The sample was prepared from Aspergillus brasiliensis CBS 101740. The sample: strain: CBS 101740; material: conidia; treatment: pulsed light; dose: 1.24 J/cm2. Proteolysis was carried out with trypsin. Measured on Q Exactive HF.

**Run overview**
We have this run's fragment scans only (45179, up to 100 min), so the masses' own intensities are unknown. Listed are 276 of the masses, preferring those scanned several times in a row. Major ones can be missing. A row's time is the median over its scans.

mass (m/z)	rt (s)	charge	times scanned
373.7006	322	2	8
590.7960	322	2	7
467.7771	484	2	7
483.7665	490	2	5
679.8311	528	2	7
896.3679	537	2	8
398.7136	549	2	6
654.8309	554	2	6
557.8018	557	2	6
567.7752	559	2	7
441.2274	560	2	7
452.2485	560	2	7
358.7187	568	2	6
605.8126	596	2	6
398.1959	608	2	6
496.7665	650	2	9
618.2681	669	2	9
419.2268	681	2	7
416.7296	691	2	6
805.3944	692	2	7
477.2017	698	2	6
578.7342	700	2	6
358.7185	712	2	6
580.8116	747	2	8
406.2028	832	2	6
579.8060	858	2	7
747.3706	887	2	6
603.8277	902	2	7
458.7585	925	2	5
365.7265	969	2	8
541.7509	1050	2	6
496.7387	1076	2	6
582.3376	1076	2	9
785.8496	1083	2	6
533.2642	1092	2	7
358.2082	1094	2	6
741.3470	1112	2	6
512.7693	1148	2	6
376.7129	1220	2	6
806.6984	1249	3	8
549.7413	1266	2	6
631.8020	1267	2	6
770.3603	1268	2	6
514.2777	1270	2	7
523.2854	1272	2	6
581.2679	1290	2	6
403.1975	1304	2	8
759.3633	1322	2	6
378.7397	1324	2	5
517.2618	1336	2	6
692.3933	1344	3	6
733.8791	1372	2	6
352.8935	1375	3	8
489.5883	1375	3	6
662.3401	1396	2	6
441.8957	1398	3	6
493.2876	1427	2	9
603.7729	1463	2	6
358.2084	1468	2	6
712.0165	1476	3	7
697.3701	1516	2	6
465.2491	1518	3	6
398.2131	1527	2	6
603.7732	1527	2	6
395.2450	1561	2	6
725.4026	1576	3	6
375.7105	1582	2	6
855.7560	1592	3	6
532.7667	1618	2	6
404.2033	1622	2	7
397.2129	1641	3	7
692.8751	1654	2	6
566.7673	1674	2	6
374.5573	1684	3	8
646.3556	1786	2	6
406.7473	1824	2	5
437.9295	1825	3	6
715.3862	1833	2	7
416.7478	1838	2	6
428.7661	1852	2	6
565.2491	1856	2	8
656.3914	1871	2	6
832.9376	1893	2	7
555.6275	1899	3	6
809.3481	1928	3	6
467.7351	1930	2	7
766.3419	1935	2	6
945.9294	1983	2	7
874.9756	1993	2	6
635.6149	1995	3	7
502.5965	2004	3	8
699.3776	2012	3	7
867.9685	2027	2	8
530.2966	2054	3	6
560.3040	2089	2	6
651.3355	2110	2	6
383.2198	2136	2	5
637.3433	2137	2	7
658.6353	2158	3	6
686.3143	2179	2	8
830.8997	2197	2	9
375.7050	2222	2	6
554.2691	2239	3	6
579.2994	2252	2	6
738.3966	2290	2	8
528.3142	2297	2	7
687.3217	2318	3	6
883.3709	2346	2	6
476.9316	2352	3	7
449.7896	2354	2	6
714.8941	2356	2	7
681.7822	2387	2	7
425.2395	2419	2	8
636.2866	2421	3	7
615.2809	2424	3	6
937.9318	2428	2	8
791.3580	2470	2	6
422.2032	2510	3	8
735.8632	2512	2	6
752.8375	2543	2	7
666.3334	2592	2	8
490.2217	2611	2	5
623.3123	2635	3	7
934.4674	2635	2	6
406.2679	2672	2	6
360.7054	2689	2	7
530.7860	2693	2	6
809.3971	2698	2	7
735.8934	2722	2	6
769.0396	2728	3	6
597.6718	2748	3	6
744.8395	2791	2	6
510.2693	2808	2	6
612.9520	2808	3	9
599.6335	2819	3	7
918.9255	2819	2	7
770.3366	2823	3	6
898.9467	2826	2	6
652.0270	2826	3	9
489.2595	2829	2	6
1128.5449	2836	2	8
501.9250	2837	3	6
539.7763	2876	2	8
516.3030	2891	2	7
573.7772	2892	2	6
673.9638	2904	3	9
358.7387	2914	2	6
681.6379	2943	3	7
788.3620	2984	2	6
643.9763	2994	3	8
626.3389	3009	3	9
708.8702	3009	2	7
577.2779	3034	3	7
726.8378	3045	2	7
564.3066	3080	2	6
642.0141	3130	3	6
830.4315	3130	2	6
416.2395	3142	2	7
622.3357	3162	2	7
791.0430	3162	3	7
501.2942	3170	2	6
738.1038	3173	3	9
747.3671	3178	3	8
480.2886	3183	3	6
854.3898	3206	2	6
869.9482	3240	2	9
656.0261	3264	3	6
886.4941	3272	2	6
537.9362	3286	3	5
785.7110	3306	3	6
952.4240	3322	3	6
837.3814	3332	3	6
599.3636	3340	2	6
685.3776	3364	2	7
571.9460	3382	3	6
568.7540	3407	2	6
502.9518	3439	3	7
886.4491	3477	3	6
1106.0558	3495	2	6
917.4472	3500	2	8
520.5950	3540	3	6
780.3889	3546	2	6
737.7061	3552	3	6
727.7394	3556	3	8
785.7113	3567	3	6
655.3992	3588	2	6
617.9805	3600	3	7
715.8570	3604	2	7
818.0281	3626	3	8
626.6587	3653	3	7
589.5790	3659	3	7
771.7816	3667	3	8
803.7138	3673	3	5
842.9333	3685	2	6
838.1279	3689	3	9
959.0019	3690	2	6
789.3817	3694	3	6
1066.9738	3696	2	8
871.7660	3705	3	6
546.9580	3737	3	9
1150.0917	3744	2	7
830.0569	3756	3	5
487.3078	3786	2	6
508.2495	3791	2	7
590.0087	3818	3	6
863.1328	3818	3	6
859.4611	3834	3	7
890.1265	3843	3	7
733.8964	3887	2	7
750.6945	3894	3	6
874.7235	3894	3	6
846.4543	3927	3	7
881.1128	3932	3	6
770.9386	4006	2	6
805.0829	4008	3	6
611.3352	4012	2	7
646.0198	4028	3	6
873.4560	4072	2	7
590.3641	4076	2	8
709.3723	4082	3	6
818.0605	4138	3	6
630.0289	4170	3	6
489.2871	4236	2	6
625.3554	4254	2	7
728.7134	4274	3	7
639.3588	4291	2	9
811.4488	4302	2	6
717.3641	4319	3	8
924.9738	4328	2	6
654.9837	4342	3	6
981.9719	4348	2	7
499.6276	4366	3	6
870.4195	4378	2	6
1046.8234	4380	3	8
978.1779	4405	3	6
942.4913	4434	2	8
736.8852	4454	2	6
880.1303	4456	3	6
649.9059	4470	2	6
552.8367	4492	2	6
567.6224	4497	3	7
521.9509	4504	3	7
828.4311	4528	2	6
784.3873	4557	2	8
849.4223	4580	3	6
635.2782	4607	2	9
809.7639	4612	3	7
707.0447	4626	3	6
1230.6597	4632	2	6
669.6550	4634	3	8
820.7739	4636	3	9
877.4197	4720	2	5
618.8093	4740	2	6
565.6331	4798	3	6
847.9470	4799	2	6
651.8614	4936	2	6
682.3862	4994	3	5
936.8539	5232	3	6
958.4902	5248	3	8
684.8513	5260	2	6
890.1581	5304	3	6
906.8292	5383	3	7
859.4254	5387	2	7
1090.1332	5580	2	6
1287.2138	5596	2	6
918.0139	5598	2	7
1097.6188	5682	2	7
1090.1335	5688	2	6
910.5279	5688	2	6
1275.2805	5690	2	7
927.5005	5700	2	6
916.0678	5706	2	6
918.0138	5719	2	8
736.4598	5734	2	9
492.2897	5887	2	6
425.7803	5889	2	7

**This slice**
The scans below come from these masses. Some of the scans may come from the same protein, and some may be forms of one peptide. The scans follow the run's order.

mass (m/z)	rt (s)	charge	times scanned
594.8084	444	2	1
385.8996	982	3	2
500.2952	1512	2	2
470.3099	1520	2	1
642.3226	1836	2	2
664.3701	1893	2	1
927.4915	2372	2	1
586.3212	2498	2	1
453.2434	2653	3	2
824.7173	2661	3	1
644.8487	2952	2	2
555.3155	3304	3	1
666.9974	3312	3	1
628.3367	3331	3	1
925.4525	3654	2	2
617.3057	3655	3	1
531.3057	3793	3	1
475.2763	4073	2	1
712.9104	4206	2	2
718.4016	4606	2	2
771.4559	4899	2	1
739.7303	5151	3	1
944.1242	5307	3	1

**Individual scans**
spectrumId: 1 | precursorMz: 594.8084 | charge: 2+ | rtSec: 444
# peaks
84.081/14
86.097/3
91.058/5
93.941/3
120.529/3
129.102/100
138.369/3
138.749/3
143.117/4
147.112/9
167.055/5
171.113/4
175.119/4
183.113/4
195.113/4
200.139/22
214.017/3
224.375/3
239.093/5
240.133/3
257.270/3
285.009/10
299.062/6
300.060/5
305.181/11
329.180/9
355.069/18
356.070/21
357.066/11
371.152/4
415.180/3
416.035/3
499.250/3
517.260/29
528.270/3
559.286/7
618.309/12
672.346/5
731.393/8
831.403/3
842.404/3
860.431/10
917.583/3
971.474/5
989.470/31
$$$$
Rank 1: AKEELTPDSAK
P(correct): 99%
Source protein: Chaperone/heat shock protein Hsp12 (ASPBRDRAFT_40835, A0A1L9UNC0)
Marked peaks:
129.102: y1-H2O+
989.470: y9+
517.260: y5+
200.139: b2+
84.081: Imm-K-NH3
618.309: y6+
305.181: y3+
860.431: y8+
147.112: y1+
329.180: b3+
731.393: y7+
559.286: y10++
971.474: b9+
672.346: b6+
183.113: b2-NH3+
371.152: int. PDSA
499.250: y5-H2O+
86.097: Imm-L/I

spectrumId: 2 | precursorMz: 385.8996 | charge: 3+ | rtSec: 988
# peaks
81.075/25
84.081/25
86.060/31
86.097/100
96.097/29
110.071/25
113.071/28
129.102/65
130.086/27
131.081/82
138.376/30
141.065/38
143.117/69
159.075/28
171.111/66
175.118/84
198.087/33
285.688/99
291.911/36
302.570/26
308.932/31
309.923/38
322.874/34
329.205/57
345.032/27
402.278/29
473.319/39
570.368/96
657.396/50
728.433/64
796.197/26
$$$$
Rank 1: GTGLVASPAVKR
P(correct): 99%
Source protein: Small ribosomal subunit protein uS5 (ASPBRDRAFT_137768, A0A1L9U4B5)
Marked peaks:
86.097: Imm-L/I
285.688: y5++
570.368: y5+
175.118: y1+
131.081: a2+
143.117: int. GL-CO
171.111: int. GL
728.433: y7+
329.205: y6++
657.396: y6+
473.319: y4+
141.065: b2-H2O+
198.087: b3-H2O+
402.278: y3+
159.075: b2+
84.081: Imm-K-NH3

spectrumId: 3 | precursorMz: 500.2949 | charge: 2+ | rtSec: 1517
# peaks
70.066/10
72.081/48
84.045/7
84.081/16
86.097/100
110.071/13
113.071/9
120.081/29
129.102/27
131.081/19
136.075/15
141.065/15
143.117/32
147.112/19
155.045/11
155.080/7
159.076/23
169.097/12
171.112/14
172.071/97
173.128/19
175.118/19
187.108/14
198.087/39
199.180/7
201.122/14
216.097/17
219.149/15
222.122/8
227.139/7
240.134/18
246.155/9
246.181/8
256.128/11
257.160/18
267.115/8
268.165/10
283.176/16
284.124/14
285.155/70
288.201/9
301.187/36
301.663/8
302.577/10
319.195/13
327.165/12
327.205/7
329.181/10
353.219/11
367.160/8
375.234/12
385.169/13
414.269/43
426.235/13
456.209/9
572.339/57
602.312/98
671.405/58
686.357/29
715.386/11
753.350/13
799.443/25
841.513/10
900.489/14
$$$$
Compared with scan 2, the neutral mass is about 156.10 Da lighter. Recurring here: that scan's b2+. Shifted by that mass: scan 2's y3+ to 246.181 (y2+ here), y5+ to 414.269 (y4+ here), y7+ to 572.339 (y6+ here).
Rank 1: GTGLVASPAVK
P(correct): 99%
Source protein: Small ribosomal subunit protein uS5 (ASPBRDRAFT_137768, A0A1L9U4B5)
Marked peaks:
86.097: Imm-L/I
671.405: y7+
572.339: y6+
72.081: Imm-V
414.269: y4+
198.087: b3-H2O+
301.187: a4+
129.102: y1-H2O+
159.076: b2+
147.112: y1+
131.081: a2+
216.097: b3+
84.081: Imm-K-NH3
141.065: b2-H2O+
327.165: int. ASPA
256.128: int. ASP
70.066: Imm-P
329.181: b4+
268.165: int. PAV
841.513: y9+
246.181: y2+
327.205: y7-H2O++

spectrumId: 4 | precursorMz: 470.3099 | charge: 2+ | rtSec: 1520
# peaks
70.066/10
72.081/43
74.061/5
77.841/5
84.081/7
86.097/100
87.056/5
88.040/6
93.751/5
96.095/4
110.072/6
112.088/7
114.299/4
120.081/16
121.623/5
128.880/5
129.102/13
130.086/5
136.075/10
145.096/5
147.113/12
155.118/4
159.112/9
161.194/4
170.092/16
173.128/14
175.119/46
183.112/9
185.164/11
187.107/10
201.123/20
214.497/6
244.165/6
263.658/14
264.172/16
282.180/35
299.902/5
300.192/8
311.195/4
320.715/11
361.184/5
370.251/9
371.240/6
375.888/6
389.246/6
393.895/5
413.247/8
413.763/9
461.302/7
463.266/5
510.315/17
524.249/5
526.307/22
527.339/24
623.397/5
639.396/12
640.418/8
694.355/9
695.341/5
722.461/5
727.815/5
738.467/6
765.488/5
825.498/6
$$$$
Rank 1: LSVLPVRR
P(correct): 70%
Also possible: other (30%)
Source protein: Small ribosomal subunit protein uS5 (ASPBRDRAFT_137768, A0A1L9U4B5), if the peptide is right
Marked peaks:
86.097: Imm-L/I
175.119: y1+
72.081: Imm-V
282.180: b3-H2O+
527.339: y4+
201.123: b2+
510.315: y4-NH3+
264.172: y4++
173.128: a2+
320.715: y5++
187.107: int. SV
70.066: Imm-P
413.763: y7++
183.112: b2-H2O+
370.251: y6++
159.112: int. SV-CO
300.192: b3+
640.418: y5+
112.088: Imm-R-NH3
461.302: precursor-H2O++
623.397: y5-NH3+
765.488: b7+
722.461: y6-NH3+

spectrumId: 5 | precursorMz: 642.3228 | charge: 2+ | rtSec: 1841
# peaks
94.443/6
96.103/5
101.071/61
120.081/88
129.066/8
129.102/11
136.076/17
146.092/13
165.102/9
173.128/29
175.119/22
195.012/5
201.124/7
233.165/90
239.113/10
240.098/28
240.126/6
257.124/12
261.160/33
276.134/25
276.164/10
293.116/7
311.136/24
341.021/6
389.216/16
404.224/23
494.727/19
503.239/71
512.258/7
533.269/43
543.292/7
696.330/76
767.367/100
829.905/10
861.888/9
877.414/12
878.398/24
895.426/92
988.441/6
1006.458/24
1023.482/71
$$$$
Rank 1: LFQQAYEQTR
P(correct): 99%
Source protein: S-adenosyl-L-methionine-dependent methyltransferase (ASPBRDRAFT_37182, A0A1L9V227)
Marked peaks:
767.367: y6+
895.426: y7+
233.165: a2+
120.081: Imm-F
696.330: y5+
503.239: y8-H2O++
1023.482: y8+
101.071: Imm-Q
533.269: y4+
261.160: b2+
276.134: int. FQ
878.398: y7-NH3+
1006.458: y8-NH3+
404.224: y3+
175.119: y1+
136.076: Imm-Y
389.216: b3+
877.414: y7-H2O+
257.124: int. QQ
276.164: y2+

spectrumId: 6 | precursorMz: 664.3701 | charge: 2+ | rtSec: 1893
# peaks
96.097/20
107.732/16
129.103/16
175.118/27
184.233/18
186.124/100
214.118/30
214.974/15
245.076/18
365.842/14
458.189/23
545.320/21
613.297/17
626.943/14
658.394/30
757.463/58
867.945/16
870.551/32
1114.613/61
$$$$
Rank 1: NVDEIVINAGKR
P(correct): 99%
Source protein: NAD(P)-binding domain-containing protein (ASPBRDRAFT_46826, A0A1L9UAC9)
Marked peaks:
186.124: a2+
1114.613: y10+
757.463: y7+
870.551: y8+
658.394: y6+
214.118: b2+
175.118: y1+
458.189: b4+
545.320: y5+
245.076: int. DE

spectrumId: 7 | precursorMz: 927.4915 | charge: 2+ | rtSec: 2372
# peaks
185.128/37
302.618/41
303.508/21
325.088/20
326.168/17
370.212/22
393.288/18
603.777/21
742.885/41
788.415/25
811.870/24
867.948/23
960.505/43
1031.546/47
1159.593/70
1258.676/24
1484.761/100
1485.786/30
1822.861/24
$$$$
Rank 1: LAGQPEVQATASGQEVIR
P(correct): 90%
Source protein: Nucleic acid-binding protein (ASPBRDRAFT_46734, A0A1L9UA83)
Marked peaks:
1484.761: y14+
1159.593: y11+
1031.546: y10+
960.505: y9+
742.885: y14++
185.128: b2+
788.415: y7+
1258.676: y12+
370.212: b4+
326.168: int. PEV

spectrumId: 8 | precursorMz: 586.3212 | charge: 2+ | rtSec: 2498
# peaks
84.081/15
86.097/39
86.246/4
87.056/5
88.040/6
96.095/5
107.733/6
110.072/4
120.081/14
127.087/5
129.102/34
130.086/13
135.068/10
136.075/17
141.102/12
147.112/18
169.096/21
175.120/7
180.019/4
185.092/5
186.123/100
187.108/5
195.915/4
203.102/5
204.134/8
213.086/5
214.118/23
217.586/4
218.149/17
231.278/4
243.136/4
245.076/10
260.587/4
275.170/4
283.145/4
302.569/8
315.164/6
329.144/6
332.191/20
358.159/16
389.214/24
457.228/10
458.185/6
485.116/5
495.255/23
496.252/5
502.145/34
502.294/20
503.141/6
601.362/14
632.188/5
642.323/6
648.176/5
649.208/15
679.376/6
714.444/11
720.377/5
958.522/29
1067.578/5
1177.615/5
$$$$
Compared with scan 6, the neutral mass is about 156.10 Da lighter. The peaks in common include that scan's b2+ and b4+. Moved by the same mass: that scan's y5+ to 389.214 (y4+ here), y6+ to 502.294 (y5+ here), y7+ to 601.362 (y6+ here), y8+ to 714.444 (y7+ here), y10+ to 958.522 (y9+ here).
Rank 1: NVDEIVINAGK
P(correct): 99%
Source protein: NAD(P)-binding domain-containing protein (ASPBRDRAFT_46826, A0A1L9UAC9)
Marked peaks:
186.123: a2+
86.097: Imm-L/I
129.102: y1-H2O+
958.522: y9+
389.214: y4+
214.118: b2+
502.294: y5+
147.112: y1+
358.159: int. DEI
84.081: Imm-K-NH3
601.362: y6+
130.086: y1-NH3+
714.444: y7+
457.228: int. VDEI
245.076: int. DE
204.134: y2+
458.185: b4+
88.040: Imm-D
329.144: b3+
87.056: a1+
187.108: y2-NH3+
243.136: y5-NH3++
275.170: y3+

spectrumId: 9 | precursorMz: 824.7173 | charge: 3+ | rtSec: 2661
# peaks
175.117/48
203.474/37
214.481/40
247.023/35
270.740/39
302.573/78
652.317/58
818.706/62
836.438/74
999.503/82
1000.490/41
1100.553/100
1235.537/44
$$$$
Rank 1: VDENGRYTGENHTYALC[Carbamidomethyl]GFIR
P(correct): 90%
Source protein: 40S ribosomal protein S21 (ASPBRDRAFT_123495, A0A1L9UMB1)
Marked peaks:
1100.553: y9+
999.503: y8+
836.438: y7+
818.706: precursor-H2O+++
652.317: y5+
175.117: y1+
1235.537: b11+

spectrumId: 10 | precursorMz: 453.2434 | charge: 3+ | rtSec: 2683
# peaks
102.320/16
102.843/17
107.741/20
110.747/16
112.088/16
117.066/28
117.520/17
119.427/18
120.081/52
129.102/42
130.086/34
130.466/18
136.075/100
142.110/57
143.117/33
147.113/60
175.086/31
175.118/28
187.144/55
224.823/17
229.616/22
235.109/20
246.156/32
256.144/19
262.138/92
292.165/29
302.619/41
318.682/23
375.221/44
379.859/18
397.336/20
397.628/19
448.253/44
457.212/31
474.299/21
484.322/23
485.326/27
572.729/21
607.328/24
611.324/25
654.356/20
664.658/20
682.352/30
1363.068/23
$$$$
Rank 1: no confident match

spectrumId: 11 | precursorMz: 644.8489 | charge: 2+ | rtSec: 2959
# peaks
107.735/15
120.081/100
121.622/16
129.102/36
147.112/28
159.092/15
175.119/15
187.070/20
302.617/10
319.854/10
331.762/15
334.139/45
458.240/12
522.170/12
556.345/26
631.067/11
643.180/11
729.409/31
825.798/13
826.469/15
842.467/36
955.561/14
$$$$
Rank 1: DAFLAQSPQLAK
P(correct): 90%
Source protein: Aspartate--tRNA ligase, cytoplasmic (ASPBRDRAFT_119695, A0A1L9UTL1)
Marked peaks:
120.081: Imm-F
334.139: b3+
842.467: y8+
129.102: y1-H2O+
147.112: y1+
556.345: y5+
187.070: b2+
955.561: y9+

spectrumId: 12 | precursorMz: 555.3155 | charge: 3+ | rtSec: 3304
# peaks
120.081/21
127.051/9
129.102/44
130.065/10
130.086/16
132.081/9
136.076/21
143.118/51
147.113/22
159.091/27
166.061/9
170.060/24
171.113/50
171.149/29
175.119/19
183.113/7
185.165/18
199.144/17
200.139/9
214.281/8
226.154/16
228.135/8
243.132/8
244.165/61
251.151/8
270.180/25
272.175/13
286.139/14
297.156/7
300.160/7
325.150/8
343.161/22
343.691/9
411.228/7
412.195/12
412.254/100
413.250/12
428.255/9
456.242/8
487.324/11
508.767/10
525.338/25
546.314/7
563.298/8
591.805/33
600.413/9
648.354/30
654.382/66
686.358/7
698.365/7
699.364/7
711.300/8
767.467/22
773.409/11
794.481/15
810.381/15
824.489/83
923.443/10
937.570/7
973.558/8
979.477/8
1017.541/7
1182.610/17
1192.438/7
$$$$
Rank 1: AVVVIGDSEGHIGLGIK
P(correct): 99%
Source protein: Small ribosomal subunit protein uS5 (ASPBRDRAFT_137768, A0A1L9U4B5)
Marked peaks:
654.382: b7+
244.165: y5++
143.118: a2+
171.113: b2+
129.102: y1-H2O+
591.805: y12++
648.354: y13++
270.180: b3+
147.113: y1+
1182.610: y12+
130.086: y1-NH3+
794.481: y8+
487.324: y5+
600.413: y6+
563.298: y11++
228.135: int. GLG
Another precursor seems to contribute: GDLGIEIPAPK, 2+, precursor 555.31. Ions: b3+ 286.139, b4+ 343.161, y4+ 412.254, b5+ 456.242, y5+ 525.338, y7+ 767.467, y8+ 824.489, y9+ 937.570

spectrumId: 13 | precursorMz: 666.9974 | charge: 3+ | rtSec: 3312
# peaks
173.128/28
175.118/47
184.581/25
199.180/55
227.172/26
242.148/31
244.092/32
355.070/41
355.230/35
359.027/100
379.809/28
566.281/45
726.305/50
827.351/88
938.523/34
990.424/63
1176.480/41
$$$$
Rank 1: LLQLAGVQDAYTC[Carbamidomethyl]SSGSTK
P(correct): 90%
Source protein: Small ribosomal subunit protein uS5 (ASPBRDRAFT_137768, A0A1L9U4B5)
Marked peaks:
827.351: y8+
990.424: y9+
199.180: a2+
726.305: y7+
566.281: y6+
1176.480: y11+
355.230: b3+
938.523: b9+
244.092: int. QD
242.148: int. LQ
227.172: b2+

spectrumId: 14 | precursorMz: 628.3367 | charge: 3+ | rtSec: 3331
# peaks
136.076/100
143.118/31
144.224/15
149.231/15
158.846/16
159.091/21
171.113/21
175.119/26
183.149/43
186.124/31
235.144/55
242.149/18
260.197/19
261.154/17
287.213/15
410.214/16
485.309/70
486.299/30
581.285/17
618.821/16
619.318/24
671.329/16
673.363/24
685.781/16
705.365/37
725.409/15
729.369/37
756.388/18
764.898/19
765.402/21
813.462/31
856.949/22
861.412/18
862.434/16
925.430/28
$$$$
Rank 1: GIALAVLNRVDEAQEER
P(correct): 75%
Also possible: other (25%)
Source protein: MalT-like TPR region domain-containing protein (ASPBRDRAFT_45994, A0A1L9UD87), if the peptide is right
Marked peaks:
729.369: y12++
143.118: a2+
175.119: y1+
856.949: y15++
171.113: b2+
242.149: b3+
671.329: y11-NH3++

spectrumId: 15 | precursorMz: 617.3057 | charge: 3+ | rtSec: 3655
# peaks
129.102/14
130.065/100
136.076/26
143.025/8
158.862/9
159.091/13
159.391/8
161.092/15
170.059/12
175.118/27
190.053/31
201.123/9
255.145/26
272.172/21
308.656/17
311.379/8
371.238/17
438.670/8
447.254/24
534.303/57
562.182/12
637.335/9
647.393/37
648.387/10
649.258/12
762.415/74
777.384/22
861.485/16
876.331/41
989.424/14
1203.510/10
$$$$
Rank 1: [Acetyl]-M[Oxidation]ENEKGEIVDLYVPR
P(correct): 99%
Source protein: 40S ribosomal protein S21 (ASPBRDRAFT_123495, A0A1L9UMB1)
Marked peaks:
762.415: y6+
534.303: y4+
876.331: b7+
647.393: y5+
190.053: b1+
175.118: y1+
255.145: y2-NH3+
136.076: Imm-Y
272.172: y2+
371.238: y3+
861.485: y7+
989.424: b8+
562.182: b4+
1203.510: b10+
438.670: b7++

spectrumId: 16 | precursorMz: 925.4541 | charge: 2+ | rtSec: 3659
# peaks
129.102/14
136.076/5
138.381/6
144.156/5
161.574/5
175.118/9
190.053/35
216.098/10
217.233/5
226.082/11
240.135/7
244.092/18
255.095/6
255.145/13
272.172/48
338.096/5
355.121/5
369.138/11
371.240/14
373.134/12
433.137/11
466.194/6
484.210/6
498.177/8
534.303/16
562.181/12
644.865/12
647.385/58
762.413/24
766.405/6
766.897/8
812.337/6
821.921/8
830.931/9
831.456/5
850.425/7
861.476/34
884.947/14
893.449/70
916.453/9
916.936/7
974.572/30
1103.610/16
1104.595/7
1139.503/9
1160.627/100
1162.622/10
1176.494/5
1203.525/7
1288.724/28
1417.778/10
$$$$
The same neutral mass as scan 15, in a different charge state and at about the same time. The peaks in common include that scan's b10+, y1+, y2+, y3+, y4+, y5+, y6+ and y7+.
Rank 1: [Acetyl]-M[Oxidation]ENEKGEIVDLYVPR
P(correct): 99%
Source protein: 40S ribosomal protein S21 (ASPBRDRAFT_123495, A0A1L9UMB1)
Marked peaks:
1160.627: y10+
893.449: precursor-CH4SO++
647.385: y5+
272.172: y2+
190.053: b1+
861.476: y7+
974.572: y8+
1288.724: y11+
762.413: y6+
244.092: int. EN
534.303: y4+
1103.610: y9+
371.240: y3+
255.145: y2-NH3+
562.181: b4+
373.134: int. ENE
644.865: y11++
369.138: b3-CH4SO+
433.137: b3+
226.082: int. EN-H2O
1417.778: y12+
216.098: int. EN-CO
175.118: y1+
916.453: precursor-H2O++
830.931: y14++
821.921: y14-H2O++
916.936: precursor-NH3++
1203.525: b10+
766.405: y13++
255.095: b2-CH4SO+
812.337: b7-CH4SO+
355.121: int. ENE-H2O
136.076: Imm-Y

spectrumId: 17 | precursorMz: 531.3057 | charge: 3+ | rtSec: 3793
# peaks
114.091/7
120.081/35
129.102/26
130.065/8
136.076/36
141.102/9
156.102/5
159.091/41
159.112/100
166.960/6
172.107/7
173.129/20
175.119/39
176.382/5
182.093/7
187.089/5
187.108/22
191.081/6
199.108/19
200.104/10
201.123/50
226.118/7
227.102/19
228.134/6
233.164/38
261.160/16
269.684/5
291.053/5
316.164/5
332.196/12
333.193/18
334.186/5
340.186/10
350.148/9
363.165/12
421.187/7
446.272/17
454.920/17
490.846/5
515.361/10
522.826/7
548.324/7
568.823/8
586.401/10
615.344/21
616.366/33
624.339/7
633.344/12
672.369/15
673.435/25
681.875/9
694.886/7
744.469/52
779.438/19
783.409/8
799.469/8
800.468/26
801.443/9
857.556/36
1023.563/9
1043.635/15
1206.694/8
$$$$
Rank 1: SVQAYWLASAVLKR
P(correct): 99%
Source protein: NAD(P)-binding domain-containing protein (ASPBRDRAFT_46826, A0A1L9UAC9)
Marked peaks:
159.112: a2+
744.469: y7+
159.091: Imm-W
175.119: y1+
136.076: Imm-Y
857.556: y8+
673.435: y6+
187.108: b2+
1043.635: y9+
363.165: int. QAY
586.401: y5+
515.361: y4+
1206.694: y10+
694.886: y12-NH3++
421.187: int. AYW

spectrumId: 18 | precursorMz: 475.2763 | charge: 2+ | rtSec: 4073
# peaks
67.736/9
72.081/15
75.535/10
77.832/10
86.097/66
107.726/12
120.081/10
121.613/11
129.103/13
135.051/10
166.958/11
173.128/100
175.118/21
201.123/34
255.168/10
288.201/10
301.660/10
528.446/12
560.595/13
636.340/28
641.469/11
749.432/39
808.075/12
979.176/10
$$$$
Rank 1: SILSNFLR
P(correct): 75%
Also possible: other (25%)
Source protein: Aspartate--tRNA ligase, cytoplasmic (ASPBRDRAFT_119695, A0A1L9UTL1), if the peptide is right
Marked peaks:
173.128: a2+
86.097: Imm-L/I
749.432: y6+
201.123: b2+
636.340: y5+
175.118: y1+
288.201: y2+
120.081: Imm-F

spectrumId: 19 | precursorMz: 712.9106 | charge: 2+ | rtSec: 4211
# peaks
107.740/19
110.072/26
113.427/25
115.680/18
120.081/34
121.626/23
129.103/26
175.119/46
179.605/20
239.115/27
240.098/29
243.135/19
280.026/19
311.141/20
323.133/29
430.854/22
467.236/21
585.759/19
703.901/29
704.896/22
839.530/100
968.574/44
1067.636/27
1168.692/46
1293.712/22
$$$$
Rank 1: QQTVEPLVEILR
P(correct): 90%
Source protein: V-type proton ATPase subunit H (ASPBRDRAFT_41634, A0A1L9UQP6)
Marked peaks:
839.530: y7+
175.119: y1+
1168.692: y10+
968.574: y8+
240.098: b2-NH3+
703.901: precursor-H2O++
239.115: b2-H2O+
1067.636: y9+
243.135: int. EI

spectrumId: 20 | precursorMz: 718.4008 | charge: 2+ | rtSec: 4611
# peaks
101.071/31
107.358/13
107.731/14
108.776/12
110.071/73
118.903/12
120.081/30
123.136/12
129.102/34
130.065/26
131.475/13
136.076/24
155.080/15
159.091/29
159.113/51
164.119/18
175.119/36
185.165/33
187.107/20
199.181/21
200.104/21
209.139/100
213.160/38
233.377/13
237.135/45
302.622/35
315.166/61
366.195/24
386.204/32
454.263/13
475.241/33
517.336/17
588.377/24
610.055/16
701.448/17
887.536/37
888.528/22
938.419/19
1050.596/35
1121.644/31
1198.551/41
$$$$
Against scan 17, this peptide measures about 156.11 Da lighter. The peaks in common include that scan's b2+. Moved by the same mass: scan 17's y6+ to 517.336 (y5+ here), y8+ to 701.448 (y7+ here), y9+ to 887.536 (y8+ here), y10+ to 1050.596 (y9+ here).
Rank 1: SVQAYWLASAVLK
P(correct): 99%
Source protein: NAD(P)-binding domain-containing protein (ASPBRDRAFT_46826, A0A1L9UAC9)
Marked peaks:
315.166: b3+
159.113: a2+
887.536: y8+
1050.596: y9+
129.102: y1-H2O+
386.204: b4+
101.071: Imm-Q
1121.644: y10+
159.091: Imm-W
136.076: Imm-Y
588.377: y6+
187.107: b2+
517.336: y5+
701.448: y7+

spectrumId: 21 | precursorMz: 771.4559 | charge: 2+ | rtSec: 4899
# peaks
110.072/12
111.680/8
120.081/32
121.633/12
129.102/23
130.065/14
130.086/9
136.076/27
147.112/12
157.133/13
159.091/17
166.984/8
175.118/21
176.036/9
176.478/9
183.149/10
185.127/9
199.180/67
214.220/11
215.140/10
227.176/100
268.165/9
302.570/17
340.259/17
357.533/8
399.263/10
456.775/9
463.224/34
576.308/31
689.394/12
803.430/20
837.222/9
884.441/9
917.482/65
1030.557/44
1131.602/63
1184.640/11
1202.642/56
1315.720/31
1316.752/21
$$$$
Rank 1: LLLATLNNLLSSNR
P(correct): 99%
Source protein: V-type proton ATPase subunit H (ASPBRDRAFT_41634, A0A1L9UQP6)
Marked peaks:
227.176: b2+
199.180: a2+
917.482: y8+
1131.602: y10+
1202.642: y11+
1030.557: y9+
463.224: y4+
1315.720: y12+
576.308: y5+
175.118: y1+
803.430: y7+
340.259: b3+
157.133: int. LA-CO
689.394: y6+
1184.640: y11-H2O+
215.140: int. TL
185.127: int. LA

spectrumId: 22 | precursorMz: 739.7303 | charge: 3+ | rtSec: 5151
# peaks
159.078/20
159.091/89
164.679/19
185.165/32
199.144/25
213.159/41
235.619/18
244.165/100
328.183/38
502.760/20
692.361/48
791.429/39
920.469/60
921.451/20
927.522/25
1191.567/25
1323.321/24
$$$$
Rank 1: VLDIGTGTGLWAIEVGDLYPK
P(correct): 90%
Source protein: S-adenosyl-L-methionine-dependent methyltransferase (ASPBRDRAFT_37182, A0A1L9V227)
Marked peaks:
244.165: y2+
159.091: Imm-W
920.469: y8+
692.361: y6+
213.159: b2+
791.429: y7+
328.183: b3+
185.165: a2+
927.522: b10+

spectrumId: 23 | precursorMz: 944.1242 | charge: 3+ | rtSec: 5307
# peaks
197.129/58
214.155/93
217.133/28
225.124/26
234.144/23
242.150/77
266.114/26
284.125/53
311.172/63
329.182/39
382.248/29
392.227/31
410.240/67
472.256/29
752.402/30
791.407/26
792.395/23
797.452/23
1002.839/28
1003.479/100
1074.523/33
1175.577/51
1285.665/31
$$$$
Rank 1: no confident match

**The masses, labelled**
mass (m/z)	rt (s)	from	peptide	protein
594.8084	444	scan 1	AKEELTPDSAK	Chaperone/heat shock protein Hsp12 (A0A1L9UNC0)
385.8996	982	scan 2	GTGLVASPAVKR	Small ribosomal subunit protein uS5 (A0A1L9U4B5)
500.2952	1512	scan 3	GTGLVASPAVK	Small ribosomal subunit protein uS5 (A0A1L9U4B5)
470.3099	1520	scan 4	LSVLPVRR (uncertain)	Small ribosomal subunit protein uS5 (A0A1L9U4B5), if the peptide is right
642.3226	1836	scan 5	LFQQAYEQTR	S-adenosyl-L-methionine-dependent methyltransferase (A0A1L9V227)
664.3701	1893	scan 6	NVDEIVINAGKR	NAD(P)-binding domain-containing protein (A0A1L9UAC9)
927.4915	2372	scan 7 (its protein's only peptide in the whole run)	LAGQPEVQATASGQEVIR	Nucleic acid-binding protein (A0A1L9UA83) (rests on one peptide)
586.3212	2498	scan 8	NVDEIVINAGK	NAD(P)-binding domain-containing protein (A0A1L9UAC9)
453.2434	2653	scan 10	not assigned	-
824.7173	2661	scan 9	VDENGRYTGENHTYALC[Carbamidomethyl]GFIR	40S ribosomal protein S21 (A0A1L9UMB1)
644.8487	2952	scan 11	DAFLAQSPQLAK	Aspartate--tRNA ligase, cytoplasmic (A0A1L9UTL1)
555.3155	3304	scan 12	AVVVIGDSEGHIGLGIK	Small ribosomal subunit protein uS5 (A0A1L9U4B5)
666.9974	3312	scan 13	LLQLAGVQDAYTC[Carbamidomethyl]SSGSTK	Small ribosomal subunit protein uS5 (A0A1L9U4B5)
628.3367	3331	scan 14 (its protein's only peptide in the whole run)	GIALAVLNRVDEAQEER (uncertain)	MalT-like TPR region domain-containing protein (A0A1L9UD87), if the peptide is right (rests on one peptide)
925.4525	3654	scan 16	[Acetyl]-M[Oxidation]ENEKGEIVDLYVPR	40S ribosomal protein S21 (A0A1L9UMB1)
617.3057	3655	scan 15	[Acetyl]-M[Oxidation]ENEKGEIVDLYVPR	40S ribosomal protein S21 (A0A1L9UMB1)
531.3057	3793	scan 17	SVQAYWLASAVLKR	NAD(P)-binding domain-containing protein (A0A1L9UAC9)
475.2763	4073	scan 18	SILSNFLR (uncertain)	Aspartate--tRNA ligase, cytoplasmic (A0A1L9UTL1), if the peptide is right
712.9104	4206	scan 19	QQTVEPLVEILR	V-type proton ATPase subunit H (A0A1L9UQP6)
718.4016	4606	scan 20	SVQAYWLASAVLK	NAD(P)-binding domain-containing protein (A0A1L9UAC9)
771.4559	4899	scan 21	LLLATLNNLLSSNR	V-type proton ATPase subunit H (A0A1L9UQP6)
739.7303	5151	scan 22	VLDIGTGTGLWAIEVGDLYPK	S-adenosyl-L-methionine-dependent methyltransferase (A0A1L9V227)
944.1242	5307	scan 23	not assigned	-

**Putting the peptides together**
- Scans 2, 3, 12 and 13: 4 peptides of Small ribosomal subunit protein uS5 (ASPBRDRAFT_137768, A0A1L9U4B5). These scans cover residues 106-122 and 181-211 of its 259 residues. Scan 4 may belong here too.
- Scans 5 and 22: 2 peptides of S-adenosyl-L-methionine-dependent methyltransferase (ASPBRDRAFT_37182, A0A1L9V227). These scans cover residues 111-131 and 187-196 of its 341 residues.
- Scans 6, 8, 17 and 20: 4 peptides of NAD(P)-binding domain-containing protein (ASPBRDRAFT_46826, A0A1L9UAC9). These scans cover residues 152-163 and 190-203 of its 342 residues.
- Scans 9, 15 and 16: 2 peptides of 40S ribosomal protein S21 (ASPBRDRAFT_123495, A0A1L9UMB1). These scans cover residues 1-15 and 39-59 of its 88 residues.
- Scans 19 and 21: 2 peptides of V-type proton ATPase subunit H (ASPBRDRAFT_41634, A0A1L9UQP6). These scans cover residues 208-219 and 298-311 of its 478 residues.